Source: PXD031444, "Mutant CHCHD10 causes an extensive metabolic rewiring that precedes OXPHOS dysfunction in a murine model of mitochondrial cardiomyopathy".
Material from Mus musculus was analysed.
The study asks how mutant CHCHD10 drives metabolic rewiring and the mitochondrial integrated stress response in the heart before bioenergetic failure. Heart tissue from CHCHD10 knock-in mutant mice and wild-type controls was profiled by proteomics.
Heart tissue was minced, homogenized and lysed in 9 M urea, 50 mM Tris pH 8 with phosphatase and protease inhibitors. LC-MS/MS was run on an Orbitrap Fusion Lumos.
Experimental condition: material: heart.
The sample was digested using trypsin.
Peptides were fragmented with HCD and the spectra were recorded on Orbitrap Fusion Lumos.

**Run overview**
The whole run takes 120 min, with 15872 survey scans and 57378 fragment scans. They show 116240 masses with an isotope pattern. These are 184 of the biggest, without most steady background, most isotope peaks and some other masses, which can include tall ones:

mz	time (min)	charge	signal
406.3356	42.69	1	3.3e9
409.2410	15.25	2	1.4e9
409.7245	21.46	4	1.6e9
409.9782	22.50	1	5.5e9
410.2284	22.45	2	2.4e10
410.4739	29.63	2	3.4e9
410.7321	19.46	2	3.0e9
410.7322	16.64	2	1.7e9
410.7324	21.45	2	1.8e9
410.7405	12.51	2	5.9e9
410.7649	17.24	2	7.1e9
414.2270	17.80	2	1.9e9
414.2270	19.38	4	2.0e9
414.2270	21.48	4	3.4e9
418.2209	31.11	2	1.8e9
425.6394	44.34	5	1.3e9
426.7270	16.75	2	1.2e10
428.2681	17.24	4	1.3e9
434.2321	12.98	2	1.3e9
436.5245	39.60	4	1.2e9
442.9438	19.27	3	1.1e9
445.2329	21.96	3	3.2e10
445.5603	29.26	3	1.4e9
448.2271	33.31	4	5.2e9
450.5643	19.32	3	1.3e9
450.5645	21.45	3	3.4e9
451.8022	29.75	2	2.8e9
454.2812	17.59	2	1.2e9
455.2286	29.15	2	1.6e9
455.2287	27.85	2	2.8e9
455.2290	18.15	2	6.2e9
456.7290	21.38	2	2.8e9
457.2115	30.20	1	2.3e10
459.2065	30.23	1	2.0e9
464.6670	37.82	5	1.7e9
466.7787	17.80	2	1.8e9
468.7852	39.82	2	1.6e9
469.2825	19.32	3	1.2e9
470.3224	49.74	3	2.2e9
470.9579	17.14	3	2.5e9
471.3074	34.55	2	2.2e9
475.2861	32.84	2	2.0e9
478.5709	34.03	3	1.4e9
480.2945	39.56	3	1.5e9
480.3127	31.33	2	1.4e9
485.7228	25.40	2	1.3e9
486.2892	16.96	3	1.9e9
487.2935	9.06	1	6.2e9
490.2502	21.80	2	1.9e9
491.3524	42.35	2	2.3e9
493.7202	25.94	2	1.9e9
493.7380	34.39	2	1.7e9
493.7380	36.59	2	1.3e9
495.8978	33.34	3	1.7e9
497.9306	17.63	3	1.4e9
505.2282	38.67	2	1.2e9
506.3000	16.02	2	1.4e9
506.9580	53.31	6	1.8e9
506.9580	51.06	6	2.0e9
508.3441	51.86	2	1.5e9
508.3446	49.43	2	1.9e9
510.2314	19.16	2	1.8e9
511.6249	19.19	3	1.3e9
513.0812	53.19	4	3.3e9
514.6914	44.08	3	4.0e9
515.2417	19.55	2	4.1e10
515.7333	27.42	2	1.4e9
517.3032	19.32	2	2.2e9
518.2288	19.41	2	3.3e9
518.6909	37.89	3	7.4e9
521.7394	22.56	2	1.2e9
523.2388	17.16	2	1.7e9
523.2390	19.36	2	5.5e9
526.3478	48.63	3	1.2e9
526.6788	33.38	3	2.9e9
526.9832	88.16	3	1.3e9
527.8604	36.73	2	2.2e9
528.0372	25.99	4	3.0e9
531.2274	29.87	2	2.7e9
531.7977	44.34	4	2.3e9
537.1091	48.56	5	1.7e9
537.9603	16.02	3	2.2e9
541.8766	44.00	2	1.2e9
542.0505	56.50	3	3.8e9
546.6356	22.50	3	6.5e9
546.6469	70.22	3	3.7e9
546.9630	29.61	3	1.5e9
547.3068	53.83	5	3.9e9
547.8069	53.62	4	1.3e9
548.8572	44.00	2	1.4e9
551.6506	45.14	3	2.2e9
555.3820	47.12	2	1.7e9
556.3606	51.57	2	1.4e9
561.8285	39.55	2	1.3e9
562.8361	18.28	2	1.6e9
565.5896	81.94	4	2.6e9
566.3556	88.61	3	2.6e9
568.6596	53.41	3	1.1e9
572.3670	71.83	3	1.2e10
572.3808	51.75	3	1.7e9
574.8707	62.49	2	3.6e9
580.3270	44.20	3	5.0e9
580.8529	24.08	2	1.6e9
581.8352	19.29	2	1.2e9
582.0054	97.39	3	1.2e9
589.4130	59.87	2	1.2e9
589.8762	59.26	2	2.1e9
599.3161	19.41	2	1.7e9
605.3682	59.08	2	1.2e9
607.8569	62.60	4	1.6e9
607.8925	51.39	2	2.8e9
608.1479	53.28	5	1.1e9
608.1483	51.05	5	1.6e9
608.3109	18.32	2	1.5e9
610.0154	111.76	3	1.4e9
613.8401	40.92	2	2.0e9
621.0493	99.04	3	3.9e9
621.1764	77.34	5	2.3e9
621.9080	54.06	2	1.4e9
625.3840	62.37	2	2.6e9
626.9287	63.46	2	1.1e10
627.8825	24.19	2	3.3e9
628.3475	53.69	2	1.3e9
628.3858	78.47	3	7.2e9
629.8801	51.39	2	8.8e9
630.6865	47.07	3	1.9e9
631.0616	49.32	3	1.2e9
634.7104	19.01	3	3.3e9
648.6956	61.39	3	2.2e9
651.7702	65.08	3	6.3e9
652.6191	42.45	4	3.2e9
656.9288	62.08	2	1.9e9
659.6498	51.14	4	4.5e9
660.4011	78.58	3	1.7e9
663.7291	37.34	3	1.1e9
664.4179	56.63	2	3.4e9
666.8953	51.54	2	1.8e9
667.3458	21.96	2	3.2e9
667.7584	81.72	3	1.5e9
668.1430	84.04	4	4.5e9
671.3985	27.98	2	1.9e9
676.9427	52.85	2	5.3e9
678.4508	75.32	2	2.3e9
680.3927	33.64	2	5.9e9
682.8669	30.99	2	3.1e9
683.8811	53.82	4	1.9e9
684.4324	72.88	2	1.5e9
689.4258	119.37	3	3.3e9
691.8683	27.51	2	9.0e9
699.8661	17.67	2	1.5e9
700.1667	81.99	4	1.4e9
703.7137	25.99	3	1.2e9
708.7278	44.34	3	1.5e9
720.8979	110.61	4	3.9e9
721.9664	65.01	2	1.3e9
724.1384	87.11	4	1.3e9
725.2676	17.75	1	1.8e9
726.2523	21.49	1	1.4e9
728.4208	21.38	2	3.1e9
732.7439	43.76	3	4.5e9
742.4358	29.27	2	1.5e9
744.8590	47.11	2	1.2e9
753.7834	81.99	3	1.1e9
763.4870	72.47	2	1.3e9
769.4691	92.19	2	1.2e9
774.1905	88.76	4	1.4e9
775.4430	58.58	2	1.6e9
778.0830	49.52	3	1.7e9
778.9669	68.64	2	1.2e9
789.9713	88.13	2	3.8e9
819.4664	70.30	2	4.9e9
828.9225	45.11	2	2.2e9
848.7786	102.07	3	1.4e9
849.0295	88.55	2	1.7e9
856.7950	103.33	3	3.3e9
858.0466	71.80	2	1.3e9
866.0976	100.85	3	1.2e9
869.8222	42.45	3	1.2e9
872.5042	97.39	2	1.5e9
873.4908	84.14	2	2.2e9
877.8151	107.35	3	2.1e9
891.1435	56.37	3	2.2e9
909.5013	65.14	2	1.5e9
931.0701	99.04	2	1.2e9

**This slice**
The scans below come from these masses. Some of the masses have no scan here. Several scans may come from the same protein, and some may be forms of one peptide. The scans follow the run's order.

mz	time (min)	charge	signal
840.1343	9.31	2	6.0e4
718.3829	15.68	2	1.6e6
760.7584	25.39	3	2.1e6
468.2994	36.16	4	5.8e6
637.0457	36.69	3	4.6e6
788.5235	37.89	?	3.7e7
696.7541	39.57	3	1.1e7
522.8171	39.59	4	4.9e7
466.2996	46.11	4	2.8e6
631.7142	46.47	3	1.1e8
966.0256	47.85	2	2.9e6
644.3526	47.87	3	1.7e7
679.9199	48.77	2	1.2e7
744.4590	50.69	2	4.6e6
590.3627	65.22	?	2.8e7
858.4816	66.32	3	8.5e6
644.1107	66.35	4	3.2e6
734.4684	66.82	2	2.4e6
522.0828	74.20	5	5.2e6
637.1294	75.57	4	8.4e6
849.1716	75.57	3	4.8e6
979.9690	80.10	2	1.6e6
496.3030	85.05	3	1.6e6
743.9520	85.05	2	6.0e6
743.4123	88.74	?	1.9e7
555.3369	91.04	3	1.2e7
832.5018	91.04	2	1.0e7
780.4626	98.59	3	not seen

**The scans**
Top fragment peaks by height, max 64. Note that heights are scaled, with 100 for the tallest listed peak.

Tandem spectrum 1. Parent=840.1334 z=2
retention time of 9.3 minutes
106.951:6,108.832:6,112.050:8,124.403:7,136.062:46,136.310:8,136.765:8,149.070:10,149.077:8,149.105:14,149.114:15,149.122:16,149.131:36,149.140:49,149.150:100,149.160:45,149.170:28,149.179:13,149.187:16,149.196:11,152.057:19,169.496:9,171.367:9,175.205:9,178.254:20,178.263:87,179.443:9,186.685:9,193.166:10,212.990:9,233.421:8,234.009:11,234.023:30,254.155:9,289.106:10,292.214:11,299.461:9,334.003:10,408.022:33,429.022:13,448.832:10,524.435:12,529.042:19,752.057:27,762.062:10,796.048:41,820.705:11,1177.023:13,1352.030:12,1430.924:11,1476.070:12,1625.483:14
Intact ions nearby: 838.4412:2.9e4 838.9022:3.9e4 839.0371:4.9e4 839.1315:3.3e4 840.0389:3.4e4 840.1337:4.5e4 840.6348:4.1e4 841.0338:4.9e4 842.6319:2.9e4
ID: not identified

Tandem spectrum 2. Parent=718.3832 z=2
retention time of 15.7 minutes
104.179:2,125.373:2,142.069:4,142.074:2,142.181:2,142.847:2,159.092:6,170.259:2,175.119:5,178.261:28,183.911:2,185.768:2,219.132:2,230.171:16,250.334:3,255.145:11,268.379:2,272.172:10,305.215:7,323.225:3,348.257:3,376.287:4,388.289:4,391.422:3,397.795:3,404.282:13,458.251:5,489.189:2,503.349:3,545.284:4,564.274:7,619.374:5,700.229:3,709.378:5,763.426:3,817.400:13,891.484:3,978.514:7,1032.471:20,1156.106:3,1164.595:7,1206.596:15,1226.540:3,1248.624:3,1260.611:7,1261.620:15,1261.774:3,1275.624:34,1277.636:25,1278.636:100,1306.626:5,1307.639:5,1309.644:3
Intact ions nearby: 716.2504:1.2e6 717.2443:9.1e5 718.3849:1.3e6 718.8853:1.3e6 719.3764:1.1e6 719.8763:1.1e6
ID: K(+304.21)GESGQSWPR (confidence 65%) / (+304.21)-KGESGQSWPR (confidence 20%)
Localization is not certain.
Source protein: Prostaglandin E synthase 3 (Ptges3, Q9R0Q7)
Annotation, assuming the first: y1 at 175.12, y2 at 272.17, y3 at 458.25, y4 at 545.28, y7 at 817.40, b3 at 619.37, b5 at 763.43, b6 at 891.48, b7 at 978.51, b8 at 1164.60, y2-NH3 at 255.15, p-H2O 2+ at 709.38, immonium W at 159.09, intact tag at 305.22

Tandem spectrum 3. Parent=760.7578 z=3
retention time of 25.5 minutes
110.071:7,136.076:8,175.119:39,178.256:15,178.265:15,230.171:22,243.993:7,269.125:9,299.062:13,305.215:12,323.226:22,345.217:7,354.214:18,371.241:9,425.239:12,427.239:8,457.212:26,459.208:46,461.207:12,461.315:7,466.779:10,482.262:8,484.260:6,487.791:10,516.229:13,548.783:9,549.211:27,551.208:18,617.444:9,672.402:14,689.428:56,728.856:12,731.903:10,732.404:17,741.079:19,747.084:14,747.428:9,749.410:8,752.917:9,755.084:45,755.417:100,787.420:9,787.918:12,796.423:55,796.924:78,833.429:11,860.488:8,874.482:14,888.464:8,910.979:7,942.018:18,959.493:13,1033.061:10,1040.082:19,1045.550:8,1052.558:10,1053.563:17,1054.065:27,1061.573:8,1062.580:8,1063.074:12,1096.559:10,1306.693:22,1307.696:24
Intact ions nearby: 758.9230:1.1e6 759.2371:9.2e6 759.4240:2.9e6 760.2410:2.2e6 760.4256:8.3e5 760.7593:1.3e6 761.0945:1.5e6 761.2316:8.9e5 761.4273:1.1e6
ID: (+304.21)-RLDERPIHAEPQYPVR (confidence 99%)
Source protein: Cadherin-2 (Cdh2, P15116)
Annotation: y1 at 175.12, y3 at 371.24, y7 at 888.46, y8 at 959.49, y9 at 1096.56, y9 2+ at 548.78, y11 at 1306.69, y12 2+ at 731.90, y13 2+ at 796.42, b1 at 461.32, b3 at 689.43, b3 2+ at 345.22, b5 2+ at 487.79, y3-NH3 at 354.21, y13-H2O 2+ at 787.42, y13-NH3 2+ at 787.92, b3-NH3 at 672.40, b10-NH3 2+ at 752.92, p-NH3 3+ at 755.08, immonium H at 110.07, immonium Y at 136.08, intact tag at 305.22, y12 2+ isotope at 732.40, p-NH3 3+ isotope at 755.42, y13 2+ isotope at 796.92, y11 isotope at 1307.70

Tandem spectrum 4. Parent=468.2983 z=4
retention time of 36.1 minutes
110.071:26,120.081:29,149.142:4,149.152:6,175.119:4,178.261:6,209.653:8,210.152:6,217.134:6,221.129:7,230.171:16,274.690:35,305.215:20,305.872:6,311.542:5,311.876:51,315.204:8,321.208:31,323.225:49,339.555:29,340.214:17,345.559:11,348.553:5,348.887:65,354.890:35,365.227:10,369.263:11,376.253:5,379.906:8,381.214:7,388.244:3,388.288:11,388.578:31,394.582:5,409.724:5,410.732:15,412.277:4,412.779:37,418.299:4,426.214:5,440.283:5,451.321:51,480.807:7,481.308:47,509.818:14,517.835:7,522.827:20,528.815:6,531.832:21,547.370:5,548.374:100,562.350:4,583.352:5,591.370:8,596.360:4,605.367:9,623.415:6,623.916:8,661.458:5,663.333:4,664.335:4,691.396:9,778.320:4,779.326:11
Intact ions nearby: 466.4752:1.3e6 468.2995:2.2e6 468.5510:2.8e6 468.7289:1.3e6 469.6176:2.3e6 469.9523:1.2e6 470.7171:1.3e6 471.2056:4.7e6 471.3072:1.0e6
ID: (+304.21)-K(+304.21)SHTFLPK(+304.21) (confidence 85%)
Source protein: 2',3'-cyclic-nucleotide 3'-phosphodiesterase (Cnp, P16330)
Annotation: y1 at 451.32, y2 at 548.37, y2 2+ at 274.69, y3 at 661.46, b1 2+ at 369.26, b2 2+ at 412.78, b3 2+ at 481.31, b3 3+ at 321.21, b4 2+ at 531.83, b4 3+ at 354.89, b5 2+ at 605.37, b4-H2O 2+ at 522.83, b5-H2O 2+ at 596.36, immonium H at 110.07, immonium F at 120.08, intact tag at 305.22

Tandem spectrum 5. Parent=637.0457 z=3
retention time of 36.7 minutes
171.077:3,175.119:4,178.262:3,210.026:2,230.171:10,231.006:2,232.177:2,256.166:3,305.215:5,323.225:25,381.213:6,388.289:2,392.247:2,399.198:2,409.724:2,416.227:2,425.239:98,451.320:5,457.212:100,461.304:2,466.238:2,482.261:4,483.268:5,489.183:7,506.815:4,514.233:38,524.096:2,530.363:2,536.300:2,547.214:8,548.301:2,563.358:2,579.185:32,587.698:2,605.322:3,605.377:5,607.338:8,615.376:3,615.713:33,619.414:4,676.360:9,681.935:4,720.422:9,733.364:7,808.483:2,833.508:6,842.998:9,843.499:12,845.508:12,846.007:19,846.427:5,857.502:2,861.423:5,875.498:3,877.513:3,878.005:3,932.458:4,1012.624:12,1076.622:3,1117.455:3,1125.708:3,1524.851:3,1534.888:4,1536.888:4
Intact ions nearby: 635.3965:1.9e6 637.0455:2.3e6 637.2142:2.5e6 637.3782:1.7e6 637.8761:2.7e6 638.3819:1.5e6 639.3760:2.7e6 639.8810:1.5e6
ID: (+304.21)-SSGALLPK(+304.21)PQM(+15.99)R (confidence 90%)
Source protein: Cytochrome c oxidase subunit 6C (Cox6c, Q9CPQ1)
Annotation: y1 at 175.12, y6 at 1076.62, b1 at 392.25, b3 at 536.30, b4 at 607.34, b5 at 720.42, b6 at 833.51, b8 2+ at 681.94, y4-CH4SO at 483.27, y6-CH4SO at 1012.62, y7-CH4SO at 1125.71, p-CH4SO 3+ at 615.71, intact tag at 305.22

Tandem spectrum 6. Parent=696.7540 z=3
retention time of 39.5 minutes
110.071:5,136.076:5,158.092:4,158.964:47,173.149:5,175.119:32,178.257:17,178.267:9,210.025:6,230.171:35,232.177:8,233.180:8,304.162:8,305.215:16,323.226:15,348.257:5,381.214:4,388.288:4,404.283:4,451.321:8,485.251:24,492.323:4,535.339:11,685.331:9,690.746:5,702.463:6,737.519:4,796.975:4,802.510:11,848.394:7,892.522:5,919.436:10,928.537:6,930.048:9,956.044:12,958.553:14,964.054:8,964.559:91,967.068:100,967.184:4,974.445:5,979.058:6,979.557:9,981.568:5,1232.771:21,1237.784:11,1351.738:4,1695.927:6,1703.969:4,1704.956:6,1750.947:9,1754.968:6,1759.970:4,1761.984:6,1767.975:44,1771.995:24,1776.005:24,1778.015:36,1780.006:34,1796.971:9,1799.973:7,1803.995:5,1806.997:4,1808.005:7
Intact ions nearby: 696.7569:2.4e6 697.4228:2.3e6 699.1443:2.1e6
ID: (+304.21)-K(+304.21)K(+304.21)AYAEFYR (confidence 90%)
Source protein: Cytochrome c oxidase subunit 6C (Cox6c, Q9CPQ1)
Annotation: y1 at 175.12, y3 at 485.25, y5 at 685.33, y6 at 848.39, y7 at 919.44, y8 at 1351.74, b1 at 737.52, b4 2+ at 702.46, b6 2+ at 802.51, y1-NH3 at 158.09, p-H2O 3+ at 690.75, immonium Y at 136.08, intact tag at 305.22

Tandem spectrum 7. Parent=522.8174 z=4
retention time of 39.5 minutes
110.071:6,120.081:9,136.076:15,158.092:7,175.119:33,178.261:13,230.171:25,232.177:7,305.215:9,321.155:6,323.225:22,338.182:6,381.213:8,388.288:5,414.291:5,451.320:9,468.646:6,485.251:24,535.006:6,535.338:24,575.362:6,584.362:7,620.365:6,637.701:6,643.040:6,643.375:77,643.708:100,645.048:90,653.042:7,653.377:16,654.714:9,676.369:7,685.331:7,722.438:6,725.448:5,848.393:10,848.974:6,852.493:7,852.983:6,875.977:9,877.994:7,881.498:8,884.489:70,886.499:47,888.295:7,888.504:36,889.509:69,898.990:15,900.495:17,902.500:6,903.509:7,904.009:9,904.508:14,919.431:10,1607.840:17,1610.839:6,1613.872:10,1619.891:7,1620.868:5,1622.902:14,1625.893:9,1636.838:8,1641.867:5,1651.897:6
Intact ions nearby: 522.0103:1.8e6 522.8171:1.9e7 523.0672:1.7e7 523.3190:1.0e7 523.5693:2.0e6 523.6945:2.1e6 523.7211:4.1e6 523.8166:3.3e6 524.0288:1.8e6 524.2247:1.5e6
Same neutral mass as scan 6, in a different charge state and at about the same time. Shared peaks include scan 6's y1, y3, y5, y6 and y7.
ID: (+304.21)-K(+304.21)K(+304.21)AYAEFYR (confidence 99%)
Source protein: Cytochrome c oxidase subunit 6C (Cox6c, Q9CPQ1)
Annotation: y1 at 175.12, y2 at 338.18, y3 at 485.25, y5 at 685.33, y6 at 848.39, y7 at 919.43, y8 2+ at 676.37, b3 3+ at 414.29, b4 3+ at 468.65, b6 3+ at 535.34, b7 3+ at 584.36, y1-NH3 at 158.09, y2-NH3 at 321.16, immonium F at 120.08, immonium Y at 136.08, intact tag at 305.22

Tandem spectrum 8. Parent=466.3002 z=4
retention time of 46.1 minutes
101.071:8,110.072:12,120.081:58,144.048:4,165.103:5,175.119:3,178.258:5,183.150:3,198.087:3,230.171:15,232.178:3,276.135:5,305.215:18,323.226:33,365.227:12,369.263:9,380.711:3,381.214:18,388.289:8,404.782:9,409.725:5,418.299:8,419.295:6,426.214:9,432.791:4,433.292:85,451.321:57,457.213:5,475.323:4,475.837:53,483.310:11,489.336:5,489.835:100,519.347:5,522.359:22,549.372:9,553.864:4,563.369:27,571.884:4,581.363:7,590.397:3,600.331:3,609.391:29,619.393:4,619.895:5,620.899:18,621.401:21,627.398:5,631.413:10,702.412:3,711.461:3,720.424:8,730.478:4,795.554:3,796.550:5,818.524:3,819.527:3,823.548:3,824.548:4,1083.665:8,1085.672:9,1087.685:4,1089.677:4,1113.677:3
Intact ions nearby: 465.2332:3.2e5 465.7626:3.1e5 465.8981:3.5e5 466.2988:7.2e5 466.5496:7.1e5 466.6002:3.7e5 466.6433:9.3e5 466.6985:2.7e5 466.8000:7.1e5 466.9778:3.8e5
ID: (+304.21)-K(+304.21)AGIFQSAK(+304.21) (confidence 99%)
Source protein: Cytochrome c oxidase subunit 6C (Cox6c, Q9CPQ1)
Annotation: y1 at 451.32, y2 at 522.36, y3 at 609.39, b1 2+ at 369.26, b2 2+ at 404.78, b3 2+ at 433.29, b4 2+ at 489.84, b5 2+ at 563.37, b6 2+ at 627.40, y4-NH3 at 720.42, internal FQ at 276.14, immonium Q at 101.07, immonium F at 120.08, intact tag at 305.22

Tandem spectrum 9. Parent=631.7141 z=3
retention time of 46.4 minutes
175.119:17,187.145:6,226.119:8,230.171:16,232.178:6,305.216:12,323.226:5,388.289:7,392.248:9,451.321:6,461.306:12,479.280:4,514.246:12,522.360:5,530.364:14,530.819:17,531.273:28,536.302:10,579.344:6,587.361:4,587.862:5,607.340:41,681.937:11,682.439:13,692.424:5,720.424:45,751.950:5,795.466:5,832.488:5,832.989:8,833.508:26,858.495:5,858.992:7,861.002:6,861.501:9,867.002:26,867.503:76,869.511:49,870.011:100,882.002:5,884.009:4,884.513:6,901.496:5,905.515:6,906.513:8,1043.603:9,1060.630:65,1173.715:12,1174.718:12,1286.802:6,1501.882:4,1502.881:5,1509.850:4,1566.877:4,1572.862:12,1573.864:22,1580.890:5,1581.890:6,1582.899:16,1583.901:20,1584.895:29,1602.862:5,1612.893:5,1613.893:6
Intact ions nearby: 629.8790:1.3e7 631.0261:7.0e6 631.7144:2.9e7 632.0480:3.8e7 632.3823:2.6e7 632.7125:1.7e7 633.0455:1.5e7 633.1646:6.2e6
Compared with scan 5, the neutral mass is about 15.99 Da lighter. The peaks in common include scan 5's b1, b3, b4, b5, b6, b8 2+ and y1. Shifted by that mass: that scan's y6 to 1060.63.
ID: (+304.21)-SSGALLPK(+304.21)PQMR (confidence 99%)
Source protein: Cytochrome c oxidase subunit 6C (Cox6c, Q9CPQ1)
Annotation: y1 at 175.12, y4 at 531.27, y6 at 1060.63, y6 2+ at 530.82, y7 at 1173.72, y7 2+ at 587.36, y8 at 1286.80, y11 at 1501.88, b1 at 392.25, b2 at 479.28, b3 at 536.30, b4 at 607.34, b5 at 720.42, b6 at 833.51, b8 2+ at 681.94, y4-NH3 at 514.25, y6-NH3 at 1043.60, a4 at 579.34, intact tag at 305.22, y7 2+ isotope at 587.86, b8 2+ isotope at 682.44, y7 isotope at 1174.72, y11 isotope at 1502.88

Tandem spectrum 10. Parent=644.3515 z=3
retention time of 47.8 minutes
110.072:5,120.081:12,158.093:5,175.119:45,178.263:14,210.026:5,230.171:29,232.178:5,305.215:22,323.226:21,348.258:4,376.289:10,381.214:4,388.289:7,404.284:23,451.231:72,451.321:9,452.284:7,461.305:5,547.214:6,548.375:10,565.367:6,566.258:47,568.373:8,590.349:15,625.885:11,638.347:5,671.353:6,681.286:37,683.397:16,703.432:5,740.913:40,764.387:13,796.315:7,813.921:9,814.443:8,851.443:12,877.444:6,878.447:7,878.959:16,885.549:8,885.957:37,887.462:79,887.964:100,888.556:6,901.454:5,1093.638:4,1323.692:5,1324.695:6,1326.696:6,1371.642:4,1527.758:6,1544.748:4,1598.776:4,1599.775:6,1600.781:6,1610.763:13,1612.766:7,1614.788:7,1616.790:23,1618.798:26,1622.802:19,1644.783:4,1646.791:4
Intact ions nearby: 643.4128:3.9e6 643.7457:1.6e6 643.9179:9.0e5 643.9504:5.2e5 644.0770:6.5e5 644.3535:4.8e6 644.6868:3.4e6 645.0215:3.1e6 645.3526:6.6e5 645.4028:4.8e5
ID: (+304.21)-VGELK(+304.21)DDDFER (confidence 99%)
Source protein: Dual specificity mitogen-activated protein kinase kinase 2 (Map2k2, Q63932)
Annotation: y1 at 175.12, y3 at 451.23, y4 at 566.26, y5 at 681.29, y6 at 796.32, y8 2+ at 671.35, y10 at 1527.76, y10 2+ at 764.39, b1 at 404.28, b2 at 461.31, b3 at 590.35, b4 at 703.43, b5 2+ at 568.37, b6 2+ at 625.89, b7 2+ at 683.40, b8 2+ at 740.91, b9 2+ at 814.44, y1-NH3 at 158.09, y8-H2O at 1323.69, a1 at 376.29, p-H2O 3+ at 638.35, immonium F at 120.08, intact tag at 305.22, y8-H2O isotope at 1324.70

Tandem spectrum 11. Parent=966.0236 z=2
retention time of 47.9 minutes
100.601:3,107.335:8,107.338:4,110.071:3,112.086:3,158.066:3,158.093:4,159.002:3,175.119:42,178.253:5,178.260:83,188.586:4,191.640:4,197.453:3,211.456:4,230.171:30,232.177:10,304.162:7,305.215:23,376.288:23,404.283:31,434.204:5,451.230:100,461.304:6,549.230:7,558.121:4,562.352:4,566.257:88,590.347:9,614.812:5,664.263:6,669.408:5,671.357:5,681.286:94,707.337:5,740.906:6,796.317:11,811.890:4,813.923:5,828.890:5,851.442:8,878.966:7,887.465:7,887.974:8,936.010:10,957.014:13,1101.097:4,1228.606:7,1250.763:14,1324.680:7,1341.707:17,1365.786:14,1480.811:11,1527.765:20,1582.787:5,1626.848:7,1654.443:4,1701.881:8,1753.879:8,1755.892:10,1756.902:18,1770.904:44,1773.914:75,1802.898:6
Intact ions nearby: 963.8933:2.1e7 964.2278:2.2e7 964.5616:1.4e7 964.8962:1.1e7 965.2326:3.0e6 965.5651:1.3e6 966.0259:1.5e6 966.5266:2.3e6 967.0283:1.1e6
The same neutral mass as scan 10, at another charge and at about the same time. Recurring here: scan 10's b8 2+, y1, y3, y4, y5, y6, y8 2+ and y10.
ID: (+304.21)-VGELK(+304.21)DDDFER (confidence 99%)
Source protein: Dual specificity mitogen-activated protein kinase kinase 2 (Map2k2, Q63932)
Annotation: y1 at 175.12, y2 at 304.16, y3 at 451.23, y4 at 566.26, y5 at 681.29, y6 at 796.32, y7 at 1228.61, y7 2+ at 614.81, y8 at 1341.71, y8 2+ at 671.36, y10 at 1527.77, b1 at 404.28, b2 at 461.30, b3 at 590.35, b6 at 1250.76, b7 at 1365.79, b8 at 1480.81, b8 2+ at 740.91, b10 2+ at 878.97, y1-NH3 at 158.09, y3-NH3 at 434.20, y4-NH3 at 549.23, y5-NH3 at 664.26, y8-NH3 at 1324.68, a1 at 376.29, a3 at 562.35, p-H2O 2+ at 957.01, immonium R-NH3 at 112.09, intact tag at 305.22

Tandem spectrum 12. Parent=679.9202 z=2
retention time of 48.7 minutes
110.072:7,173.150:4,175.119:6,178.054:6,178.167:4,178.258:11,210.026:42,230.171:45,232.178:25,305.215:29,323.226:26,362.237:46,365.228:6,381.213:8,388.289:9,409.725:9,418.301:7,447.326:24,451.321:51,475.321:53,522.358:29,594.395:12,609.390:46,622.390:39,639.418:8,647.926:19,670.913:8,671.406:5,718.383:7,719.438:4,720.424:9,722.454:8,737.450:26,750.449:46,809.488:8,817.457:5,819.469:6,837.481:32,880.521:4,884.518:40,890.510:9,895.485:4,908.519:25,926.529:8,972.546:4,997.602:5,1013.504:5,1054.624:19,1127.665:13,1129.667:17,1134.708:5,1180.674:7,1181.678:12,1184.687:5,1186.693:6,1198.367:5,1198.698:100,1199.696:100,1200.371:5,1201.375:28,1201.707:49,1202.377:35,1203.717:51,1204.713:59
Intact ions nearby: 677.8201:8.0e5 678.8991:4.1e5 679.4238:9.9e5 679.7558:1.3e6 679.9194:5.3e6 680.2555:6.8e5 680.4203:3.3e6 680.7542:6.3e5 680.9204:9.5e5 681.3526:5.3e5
Relative to scan 8, the neutral mass is about 503.35 Da lighter. Recurring here: scan 8's y1, y2 and y3.
ID: (+304.21)-GIFQSAK(+304.21) (confidence 99%)
Source protein: Cytochrome c oxidase subunit 6C (Cox6c, Q9CPQ1)
Annotation: y1 at 451.32, y2 at 522.36, y3 at 609.39, y4 at 737.45, y5 at 884.52, y6 at 997.60, b1 at 362.24, b2 at 475.32, b3 at 622.39, b4 at 750.45, b5 at 837.48, b6 at 908.52, y4-H2O at 719.44, y4-NH3 at 720.42, b5-H2O at 819.47, b6-H2O at 890.51, a2 at 447.33, a3 at 594.40, a4 at 722.45, a5 at 809.49, a6 at 880.52, p-H2O 2+ at 670.91, p-NH3 2+ at 671.41, intact tag at 305.22

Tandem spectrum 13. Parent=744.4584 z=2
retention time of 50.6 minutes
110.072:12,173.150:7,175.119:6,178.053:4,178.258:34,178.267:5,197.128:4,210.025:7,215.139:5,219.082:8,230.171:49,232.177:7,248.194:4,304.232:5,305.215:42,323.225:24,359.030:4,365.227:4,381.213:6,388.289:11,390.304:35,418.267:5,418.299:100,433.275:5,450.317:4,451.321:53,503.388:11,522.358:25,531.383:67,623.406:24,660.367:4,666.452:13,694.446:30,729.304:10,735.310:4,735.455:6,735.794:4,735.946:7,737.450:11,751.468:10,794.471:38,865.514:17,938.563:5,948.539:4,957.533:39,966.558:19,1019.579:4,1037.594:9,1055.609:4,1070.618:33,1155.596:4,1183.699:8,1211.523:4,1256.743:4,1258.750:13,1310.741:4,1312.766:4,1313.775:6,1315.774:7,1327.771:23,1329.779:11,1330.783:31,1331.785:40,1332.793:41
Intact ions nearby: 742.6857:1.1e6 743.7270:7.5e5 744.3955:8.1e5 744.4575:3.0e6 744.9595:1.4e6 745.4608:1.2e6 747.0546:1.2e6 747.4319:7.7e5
ID: (+304.21)-LLYGNTAK(+304.21) (confidence 99%)
Source protein: Large ribosomal subunit protein mL37 (Mrpl37, Q921S7)
Annotation: y1 at 451.32, y2 at 522.36, y3 at 623.41, y4 at 737.45, y5 at 794.47, y6 at 957.53, y7 at 1070.62, b1 at 418.30, b2 at 531.38, b3 at 694.45, b4 at 751.47, b5 at 865.51, b6 at 966.56, b7 at 1037.59, b7-H2O at 1019.58, a1 at 390.30, a2 at 503.39, a3 at 666.45, a6 at 938.56, p-H2O 2+ at 735.46, p-NH3 2+ at 735.95, intact tag at 305.22

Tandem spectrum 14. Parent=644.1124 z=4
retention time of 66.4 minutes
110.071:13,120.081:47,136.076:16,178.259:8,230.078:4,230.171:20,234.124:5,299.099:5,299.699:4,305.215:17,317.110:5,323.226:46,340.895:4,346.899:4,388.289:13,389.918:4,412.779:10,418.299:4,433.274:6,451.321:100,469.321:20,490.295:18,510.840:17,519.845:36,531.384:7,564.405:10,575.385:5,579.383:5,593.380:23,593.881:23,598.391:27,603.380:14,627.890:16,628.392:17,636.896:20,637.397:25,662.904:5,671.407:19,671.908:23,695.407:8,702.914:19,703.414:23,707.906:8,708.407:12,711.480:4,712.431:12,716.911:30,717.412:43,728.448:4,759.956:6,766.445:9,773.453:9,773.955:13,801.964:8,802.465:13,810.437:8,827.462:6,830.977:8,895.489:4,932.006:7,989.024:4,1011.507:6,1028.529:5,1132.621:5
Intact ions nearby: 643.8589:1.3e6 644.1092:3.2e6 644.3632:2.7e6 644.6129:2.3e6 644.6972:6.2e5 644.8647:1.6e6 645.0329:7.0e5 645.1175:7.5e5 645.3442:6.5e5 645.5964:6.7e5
ID: (+304.21)-SK(+304.21)LTFSC(+57.02)LGGSDNFK(+304.21) (confidence 99%)
Source protein: Prostaglandin E synthase 3 (Ptges3, Q9R0Q7)
Annotation: y1 at 451.32, y2 at 598.39, y2 2+ at 299.70, y3 at 712.43, y4 at 827.46, y7 at 1028.53, b2 2+ at 412.78, b3 2+ at 469.32, b4 2+ at 519.85, b5 2+ at 593.38, b6 2+ at 636.90, b7 2+ at 716.91, b8 2+ at 773.45, b9 2+ at 801.96, y3-NH3 at 695.41, y4-NH3 at 810.44, y7-NH3 at 1011.51, b4-H2O 2+ at 510.84, b6-H2O 2+ at 627.89, b7-H2O 2+ at 707.91, internal DN at 230.08, internal SDN-H2O at 299.10, internal SDN at 317.11, immonium F at 120.08, intact tag at 305.22, b5 2+ isotope at 593.88, b6-H2O 2+ isotope at 628.39, b6 2+ isotope at 637.40, b7-H2O 2+ isotope at 708.41, b7 2+ isotope at 717.41, b8 2+ isotope at 773.96, b9 2+ isotope at 802.47

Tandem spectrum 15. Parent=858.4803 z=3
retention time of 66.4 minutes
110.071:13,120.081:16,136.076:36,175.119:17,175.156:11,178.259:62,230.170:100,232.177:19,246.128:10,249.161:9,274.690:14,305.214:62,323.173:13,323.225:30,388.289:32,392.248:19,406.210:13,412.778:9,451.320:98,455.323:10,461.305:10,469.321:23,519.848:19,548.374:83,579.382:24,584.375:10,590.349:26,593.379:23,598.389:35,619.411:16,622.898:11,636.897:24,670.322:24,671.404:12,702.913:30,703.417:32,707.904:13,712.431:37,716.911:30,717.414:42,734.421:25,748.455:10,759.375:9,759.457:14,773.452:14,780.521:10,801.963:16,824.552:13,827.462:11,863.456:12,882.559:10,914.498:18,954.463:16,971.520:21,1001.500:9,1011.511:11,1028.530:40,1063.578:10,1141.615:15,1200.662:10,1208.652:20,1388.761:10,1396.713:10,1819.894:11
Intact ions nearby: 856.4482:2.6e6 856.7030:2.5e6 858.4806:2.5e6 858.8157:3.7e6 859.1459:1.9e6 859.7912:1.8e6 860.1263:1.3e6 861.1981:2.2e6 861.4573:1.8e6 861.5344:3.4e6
Same neutral mass as scan 14, at another charge and at about the same time. The peaks in common include that scan's b7 2+, b8 2+, b9 2+, y1, y2, y3, y4 and y7.
ID: (+304.21)-SK(+304.21)LTFSC(+57.02)LGGSDNFK(+304.21) (confidence 99%)
Source protein: Prostaglandin E synthase 3 (Ptges3, Q9R0Q7)
Annotation: y1 at 451.32, y2 at 598.39, y3 at 712.43, y4 at 827.46, y5 at 914.50, y6 at 971.52, y7 at 1028.53, y8 at 1141.62, b1 at 392.25, b2 at 824.55, b2 2+ at 412.78, b3 2+ at 469.32, b4 2+ at 519.85, b5 2+ at 593.38, b6 2+ at 636.90, b7 2+ at 716.91, b8 2+ at 773.45, b9 2+ at 801.96, y7-NH3 at 1011.51, y11-H2O 2+ at 759.38, b5-H2O 2+ at 584.38, b7-H2O 2+ at 707.90, immonium F at 120.08, intact tag at 305.21, b7 2+ isotope at 717.41

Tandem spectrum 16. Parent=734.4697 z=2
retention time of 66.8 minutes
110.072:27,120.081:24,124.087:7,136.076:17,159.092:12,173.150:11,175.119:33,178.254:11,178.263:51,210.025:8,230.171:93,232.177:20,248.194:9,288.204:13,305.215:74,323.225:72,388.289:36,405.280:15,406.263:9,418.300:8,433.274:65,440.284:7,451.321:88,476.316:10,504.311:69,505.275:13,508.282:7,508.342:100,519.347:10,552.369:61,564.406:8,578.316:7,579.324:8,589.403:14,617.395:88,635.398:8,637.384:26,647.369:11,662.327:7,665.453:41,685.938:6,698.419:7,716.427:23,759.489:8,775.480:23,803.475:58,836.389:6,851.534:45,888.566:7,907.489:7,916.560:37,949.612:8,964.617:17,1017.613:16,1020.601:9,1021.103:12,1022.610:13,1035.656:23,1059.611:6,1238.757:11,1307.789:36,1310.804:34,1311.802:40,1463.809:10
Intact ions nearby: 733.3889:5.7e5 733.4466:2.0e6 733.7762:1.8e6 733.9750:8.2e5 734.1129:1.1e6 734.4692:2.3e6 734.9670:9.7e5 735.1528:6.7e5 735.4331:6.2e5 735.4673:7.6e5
ID: (+304.21)-QALWLTK(+304.21) (confidence 90%)
Source protein: Large ribosomal subunit protein mL37 (Mrpl37, Q921S7)
Annotation: y1 at 451.32, y2 at 552.37, y3 at 665.45, y4 at 851.53, y5 at 964.62, y6 at 1035.66, b1 at 433.27, b2 at 504.31, b3 at 617.40, b4 at 803.48, b5 at 916.56, b6 at 1017.61, a1 at 405.28, a2 at 476.32, a3 at 589.40, a4 at 775.48, a5 at 888.57, immonium W at 159.09, intact tag at 305.22

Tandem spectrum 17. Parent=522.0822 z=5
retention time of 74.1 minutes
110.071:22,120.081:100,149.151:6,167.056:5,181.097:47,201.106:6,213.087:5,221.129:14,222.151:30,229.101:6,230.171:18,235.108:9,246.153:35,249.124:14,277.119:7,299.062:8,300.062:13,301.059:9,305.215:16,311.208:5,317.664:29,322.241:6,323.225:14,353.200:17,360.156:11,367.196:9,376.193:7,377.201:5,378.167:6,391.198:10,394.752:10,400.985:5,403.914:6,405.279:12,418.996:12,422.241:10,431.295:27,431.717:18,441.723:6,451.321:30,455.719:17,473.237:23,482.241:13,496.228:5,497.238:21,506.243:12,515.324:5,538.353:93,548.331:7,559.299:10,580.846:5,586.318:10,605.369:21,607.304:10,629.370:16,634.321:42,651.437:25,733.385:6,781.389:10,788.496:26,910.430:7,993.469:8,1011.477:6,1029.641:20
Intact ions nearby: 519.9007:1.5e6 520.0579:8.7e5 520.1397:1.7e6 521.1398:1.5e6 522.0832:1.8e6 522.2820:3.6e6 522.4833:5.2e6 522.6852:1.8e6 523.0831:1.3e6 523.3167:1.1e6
ID: unassigned

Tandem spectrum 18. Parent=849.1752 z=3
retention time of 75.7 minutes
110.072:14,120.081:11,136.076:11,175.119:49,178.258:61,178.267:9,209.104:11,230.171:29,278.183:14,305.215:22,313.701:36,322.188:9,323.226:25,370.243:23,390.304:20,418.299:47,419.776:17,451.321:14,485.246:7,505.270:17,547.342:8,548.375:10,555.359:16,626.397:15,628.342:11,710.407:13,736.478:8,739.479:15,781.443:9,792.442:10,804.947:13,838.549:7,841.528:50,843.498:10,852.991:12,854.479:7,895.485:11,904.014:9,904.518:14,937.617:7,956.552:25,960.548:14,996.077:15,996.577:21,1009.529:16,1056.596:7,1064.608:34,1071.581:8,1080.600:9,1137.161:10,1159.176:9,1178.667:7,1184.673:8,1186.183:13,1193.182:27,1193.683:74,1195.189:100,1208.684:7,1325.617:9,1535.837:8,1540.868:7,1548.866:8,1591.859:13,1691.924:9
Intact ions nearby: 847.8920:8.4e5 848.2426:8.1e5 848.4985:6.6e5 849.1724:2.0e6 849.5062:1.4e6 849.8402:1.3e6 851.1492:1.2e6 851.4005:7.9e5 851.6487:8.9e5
ID: (+304.21)-LHALVVGPGLGRDDLLLNNVR (confidence 90%)
Source protein: ATP-dependent (S)-NAD(P)H-hydrate dehydratase (Naxd, Q9CZ42)
Annotation: y1 at 175.12, y7 at 841.53, y8 at 956.55, y9 at 1071.58, y15 2+ at 804.95, y16 2+ at 854.48, y17 2+ at 904.01, y18 2+ at 960.55, y19 2+ at 996.08, y20 2+ at 1064.61, b1 at 418.30, b2 at 555.36, b2 2+ at 278.18, b3 at 626.40, b3 2+ at 313.70, b4 at 739.48, b4 2+ at 370.24, b5 at 838.55, b5 2+ at 419.78, b6 at 937.62, b14 2+ at 852.99, y4-NH3 at 485.25, y15-NH3 at 1591.86, a1 at 390.30, p-NH3 3+ at 843.50, internal HA at 209.10, internal HAL at 322.19, immonium H at 110.07, intact tag at 305.22, y17 2+ isotope at 904.52, y19 2+ isotope at 996.58

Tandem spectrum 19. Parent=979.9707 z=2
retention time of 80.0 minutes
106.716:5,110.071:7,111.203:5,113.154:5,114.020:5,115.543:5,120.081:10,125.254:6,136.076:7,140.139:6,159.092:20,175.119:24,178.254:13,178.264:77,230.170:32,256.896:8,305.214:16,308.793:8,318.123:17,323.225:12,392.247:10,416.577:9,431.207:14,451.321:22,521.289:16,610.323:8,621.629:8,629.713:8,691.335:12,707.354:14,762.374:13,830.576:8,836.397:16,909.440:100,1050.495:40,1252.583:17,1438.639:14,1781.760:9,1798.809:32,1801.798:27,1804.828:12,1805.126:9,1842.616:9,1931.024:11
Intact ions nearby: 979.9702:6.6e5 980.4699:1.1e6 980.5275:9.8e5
ID: (+304.21)-SEGEEVDFAGWLC(+57.02)R (confidence 99%)
Source protein: Dual specificity mitogen-activated protein kinase kinase 2 (Map2k2, Q63932)
Annotation: y1 at 175.12, y5 at 691.34, y6 at 762.37, y7 at 909.44, y10 at 1252.58, y12 at 1438.64, b1 at 392.25, b2 at 521.29, b4 at 707.35, b5 at 836.40, b7 at 1050.50, y2-NH3 at 318.12, y3-NH3 at 431.21, immonium F at 120.08, immonium W at 159.09, intact tag at 305.21

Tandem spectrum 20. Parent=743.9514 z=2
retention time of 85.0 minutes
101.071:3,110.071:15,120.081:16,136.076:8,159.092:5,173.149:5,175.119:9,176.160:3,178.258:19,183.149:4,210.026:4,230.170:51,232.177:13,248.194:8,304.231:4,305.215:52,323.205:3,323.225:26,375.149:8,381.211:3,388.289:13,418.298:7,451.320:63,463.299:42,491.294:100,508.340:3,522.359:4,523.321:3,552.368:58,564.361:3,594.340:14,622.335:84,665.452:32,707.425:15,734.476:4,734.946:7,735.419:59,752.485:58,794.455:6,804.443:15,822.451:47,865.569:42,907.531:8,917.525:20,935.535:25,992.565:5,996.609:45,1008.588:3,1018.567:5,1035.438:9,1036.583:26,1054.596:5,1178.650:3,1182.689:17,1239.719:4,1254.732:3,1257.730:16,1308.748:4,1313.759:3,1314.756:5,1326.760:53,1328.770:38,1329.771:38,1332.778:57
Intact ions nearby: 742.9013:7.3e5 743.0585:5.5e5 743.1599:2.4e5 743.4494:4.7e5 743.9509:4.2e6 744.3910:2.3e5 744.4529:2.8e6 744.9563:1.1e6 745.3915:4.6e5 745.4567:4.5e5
ID: (+304.21)-WMLSLTK(+304.21) (confidence 99%)
Source protein: 2',3'-cyclic-nucleotide 3'-phosphodiesterase (Cnp, P16330)
Annotation: y1 at 451.32, y2 at 552.37, y3 at 665.45, y4 at 752.49, y5 at 865.57, y6 at 996.61, b1 at 491.29, b2 at 622.34, b3 at 735.42, b4 at 822.45, b5 at 935.54, b6 at 1036.58, y4-H2O at 734.48, b4-H2O at 804.44, b5-H2O at 917.53, b6-H2O at 1018.57, a1 at 463.30, a2 at 594.34, a3 at 707.43, a4 at 794.46, a6 at 1008.59, p-H2O 2+ at 734.95, immonium W at 159.09, intact tag at 305.22

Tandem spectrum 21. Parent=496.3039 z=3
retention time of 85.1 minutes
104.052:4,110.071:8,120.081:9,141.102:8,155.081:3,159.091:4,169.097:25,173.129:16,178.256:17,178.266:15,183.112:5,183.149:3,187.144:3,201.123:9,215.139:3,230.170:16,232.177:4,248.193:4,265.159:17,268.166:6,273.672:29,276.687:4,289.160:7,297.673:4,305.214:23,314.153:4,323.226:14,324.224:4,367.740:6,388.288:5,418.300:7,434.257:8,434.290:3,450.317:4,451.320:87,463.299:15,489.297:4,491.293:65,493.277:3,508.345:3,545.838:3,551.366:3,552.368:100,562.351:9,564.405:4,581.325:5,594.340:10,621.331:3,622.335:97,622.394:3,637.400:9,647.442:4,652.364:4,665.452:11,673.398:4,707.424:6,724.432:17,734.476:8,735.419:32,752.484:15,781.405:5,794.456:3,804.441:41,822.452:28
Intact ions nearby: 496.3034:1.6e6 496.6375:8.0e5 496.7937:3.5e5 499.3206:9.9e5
The same neutral mass as scan 20, in a different charge state and at about the same time. The peaks in common include scan 20's b1, b2, b3, b4, y1, y2, y3 and y4.
ID: (+304.21)-WMLSLTK(+304.21) (confidence 99%)
Source protein: 2',3'-cyclic-nucleotide 3'-phosphodiesterase (Cnp, P16330)
Annotation: y1 at 451.32, y2 at 552.37, y2 2+ at 276.69, y3 at 665.45, y4 at 752.48, b1 at 491.29, b2 at 622.34, b3 at 735.42, b4 at 822.45, y1-NH3 at 434.29, y3-H2O at 647.44, y3-H2O 2+ at 324.22, y4-H2O at 734.48, y4-H2O 2+ at 367.74, b4-H2O at 804.44, a1 at 463.30, a2 at 594.34, a3 at 707.42, a4 at 794.46, internal LS-CO at 173.13, internal LS-H2O at 183.11, internal LT-CO at 187.14, internal LS at 201.12, internal LT at 215.14, immonium M at 104.05, immonium W at 159.09, intact tag at 305.21

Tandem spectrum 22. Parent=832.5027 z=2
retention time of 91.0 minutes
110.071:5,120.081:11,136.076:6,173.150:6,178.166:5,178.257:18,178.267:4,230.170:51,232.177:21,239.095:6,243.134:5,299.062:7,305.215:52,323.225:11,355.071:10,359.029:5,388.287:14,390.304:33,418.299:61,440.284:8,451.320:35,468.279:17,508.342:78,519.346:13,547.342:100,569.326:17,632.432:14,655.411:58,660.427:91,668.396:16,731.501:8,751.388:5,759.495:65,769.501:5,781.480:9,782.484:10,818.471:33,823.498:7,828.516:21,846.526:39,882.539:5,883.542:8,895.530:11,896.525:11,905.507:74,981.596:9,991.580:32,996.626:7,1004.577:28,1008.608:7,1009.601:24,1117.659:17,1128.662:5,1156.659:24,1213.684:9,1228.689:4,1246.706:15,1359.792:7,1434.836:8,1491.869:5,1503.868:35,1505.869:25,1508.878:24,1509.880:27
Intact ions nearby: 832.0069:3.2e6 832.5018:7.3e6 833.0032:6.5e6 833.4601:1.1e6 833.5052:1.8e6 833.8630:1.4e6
ID: (+304.21)-LELVSYFGK(+304.21) (confidence 99%)
Source protein: 2',3'-cyclic-nucleotide 3'-phosphodiesterase (Cnp, P16330)
Annotation: y1 at 451.32, y2 at 508.34, y3 at 655.41, y4 at 818.47, y5 at 905.51, y6 at 1004.58, y7 at 1117.66, y8 at 1246.71, b1 at 418.30, b2 at 547.34, b3 at 660.43, b4 at 759.50, b5 at 846.53, b7 at 1156.66, b8 at 1213.68, y8-H2O at 1228.69, b5-H2O at 828.52, b6-H2O at 991.58, a1 at 390.30, a2 at 519.35, a3 at 632.43, a4 at 731.50, a7 at 1128.66, p-H2O 2+ at 823.50, internal EL at 243.13, immonium F at 120.08, immonium Y at 136.08, intact tag at 305.22
Further peaks fit a co-eluting peptide: (+304.21)-YTVINLFGK(+304.21) (2+), giving b2 at 569.33, b3 at 668.40, b4 at 781.48, y5 at 882.54, b6 at 1008.61

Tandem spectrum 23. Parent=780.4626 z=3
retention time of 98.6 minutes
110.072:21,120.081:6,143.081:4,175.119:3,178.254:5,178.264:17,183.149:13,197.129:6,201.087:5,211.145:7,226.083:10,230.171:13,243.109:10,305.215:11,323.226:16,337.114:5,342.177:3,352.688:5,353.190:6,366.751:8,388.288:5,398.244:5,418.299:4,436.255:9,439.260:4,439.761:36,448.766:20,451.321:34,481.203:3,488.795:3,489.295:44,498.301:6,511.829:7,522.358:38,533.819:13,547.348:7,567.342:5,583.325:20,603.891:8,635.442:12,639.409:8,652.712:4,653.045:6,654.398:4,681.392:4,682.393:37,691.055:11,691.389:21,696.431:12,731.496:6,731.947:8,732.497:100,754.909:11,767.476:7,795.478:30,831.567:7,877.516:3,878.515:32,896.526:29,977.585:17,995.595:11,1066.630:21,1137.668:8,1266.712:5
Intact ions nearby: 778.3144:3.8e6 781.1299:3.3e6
ID: (+304.21)-MFVLTVAAENQVPLAK(+304.21) (confidence 99%)
Source protein: Cadherin-2 (Cdh2, P15116)
Annotation: y1 at 451.32, y2 at 522.36, y3 at 635.44, y4 at 732.50, y4 2+ at 366.75, y5 at 831.57, b1 at 436.26, b2 at 583.33, b3 at 682.39, b4 at 795.48, b5 at 896.53, b6 at 995.60, b7 at 1066.63, b8 at 1137.67, b9 at 1266.71, b5-H2O at 878.52, b6-H2O at 977.59, a3 at 654.40, internal AA at 143.08, internal PL-CO at 183.15, internal VP at 197.13, internal AE at 201.09, internal PL at 211.15, internal NQ at 243.11, internal NQV at 342.18, immonium F at 120.08, intact tag at 305.22

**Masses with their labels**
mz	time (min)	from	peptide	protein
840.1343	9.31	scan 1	unassigned	-
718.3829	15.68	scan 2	K(+304.21)GESGQSWPR (site uncertain)	Ptges3
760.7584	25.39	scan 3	(+304.21)-RLDERPIHAEPQYPVR	Cdh2
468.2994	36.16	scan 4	(+304.21)-K(+304.21)SHTFLPK(+304.21)	Cnp
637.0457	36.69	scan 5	(+304.21)-SSGALLPK(+304.21)PQM(+15.99)R	Cox6c
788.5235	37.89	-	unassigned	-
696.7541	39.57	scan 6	(+304.21)-K(+304.21)K(+304.21)AYAEFYR	Cox6c
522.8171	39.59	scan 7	(+304.21)-K(+304.21)K(+304.21)AYAEFYR	Cox6c
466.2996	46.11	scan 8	(+304.21)-K(+304.21)AGIFQSAK(+304.21)	Cox6c
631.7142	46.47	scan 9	(+304.21)-SSGALLPK(+304.21)PQMR	Cox6c
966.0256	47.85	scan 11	(+304.21)-VGELK(+304.21)DDDFER	Map2k2
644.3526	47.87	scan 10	(+304.21)-VGELK(+304.21)DDDFER	Map2k2
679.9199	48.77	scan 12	(+304.21)-GIFQSAK(+304.21)	Cox6c
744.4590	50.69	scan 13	(+304.21)-LLYGNTAK(+304.21)	Mrpl37
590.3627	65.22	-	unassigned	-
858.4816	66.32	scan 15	(+304.21)-SK(+304.21)LTFSC(+57.02)LGGSDNFK(+304.21)	Ptges3
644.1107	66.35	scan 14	(+304.21)-SK(+304.21)LTFSC(+57.02)LGGSDNFK(+304.21)	Ptges3
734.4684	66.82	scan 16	(+304.21)-QALWLTK(+304.21)	Mrpl37
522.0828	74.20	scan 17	unassigned	-
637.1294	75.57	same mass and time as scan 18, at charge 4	(+304.21)-LHALVVGPGLGRDDLLLNNVR	Naxd
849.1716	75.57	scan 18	(+304.21)-LHALVVGPGLGRDDLLLNNVR	Naxd
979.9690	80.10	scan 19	(+304.21)-SEGEEVDFAGWLC(+57.02)R	Map2k2
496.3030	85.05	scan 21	(+304.21)-WMLSLTK(+304.21)	Cnp
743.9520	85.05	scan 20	(+304.21)-WMLSLTK(+304.21)	Cnp
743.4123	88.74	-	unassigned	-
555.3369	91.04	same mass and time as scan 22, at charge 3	(+304.21)-LELVSYFGK(+304.21)	Cnp
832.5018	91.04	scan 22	(+304.21)-LELVSYFGK(+304.21)	Cnp
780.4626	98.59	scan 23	(+304.21)-MFVLTVAAENQVPLAK(+304.21)	Cdh2

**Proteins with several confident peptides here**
- Scans 2, 14 and 15: 2 peptides of Prostaglandin E synthase 3 (Ptges3, Q9R0Q7). These scans cover residues 34-48 and 79-88 of its 160 residues.
- Scans 3 and 23: 2 peptides of Cadherin-2 (Cdh2, P15116). These scans cover residues 457-472 and 808-823 of its 906 residues.
- Scans 4, 20, 21 and 22: 3 peptides of 2',3'-cyclic-nucleotide 3'-phosphodiesterase (Cnp, P16330). These scans cover residues 8-15, 235-243 and 379-385 of its 420 residues.
- Scans 5, 6, 7, 8, 9 and 12: 4 peptides of Cytochrome c oxidase subunit 6C (Cox6c, Q9CPQ1). These scans cover residues 2-13, 47-55 and 68-76 of its 76 residues.
- Scans 10, 11 and 19: 2 peptides of Dual specificity mitogen-activated protein kinase kinase 2 (Map2k2, Q63932). These scans cover residues 64-74 and 373-386 of its 401 residues.
- Scans 13 and 16: 2 peptides of Large ribosomal subunit protein mL37 (Mrpl37, Q921S7). These scans cover residues 119-125 and 327-334 of its 423 residues.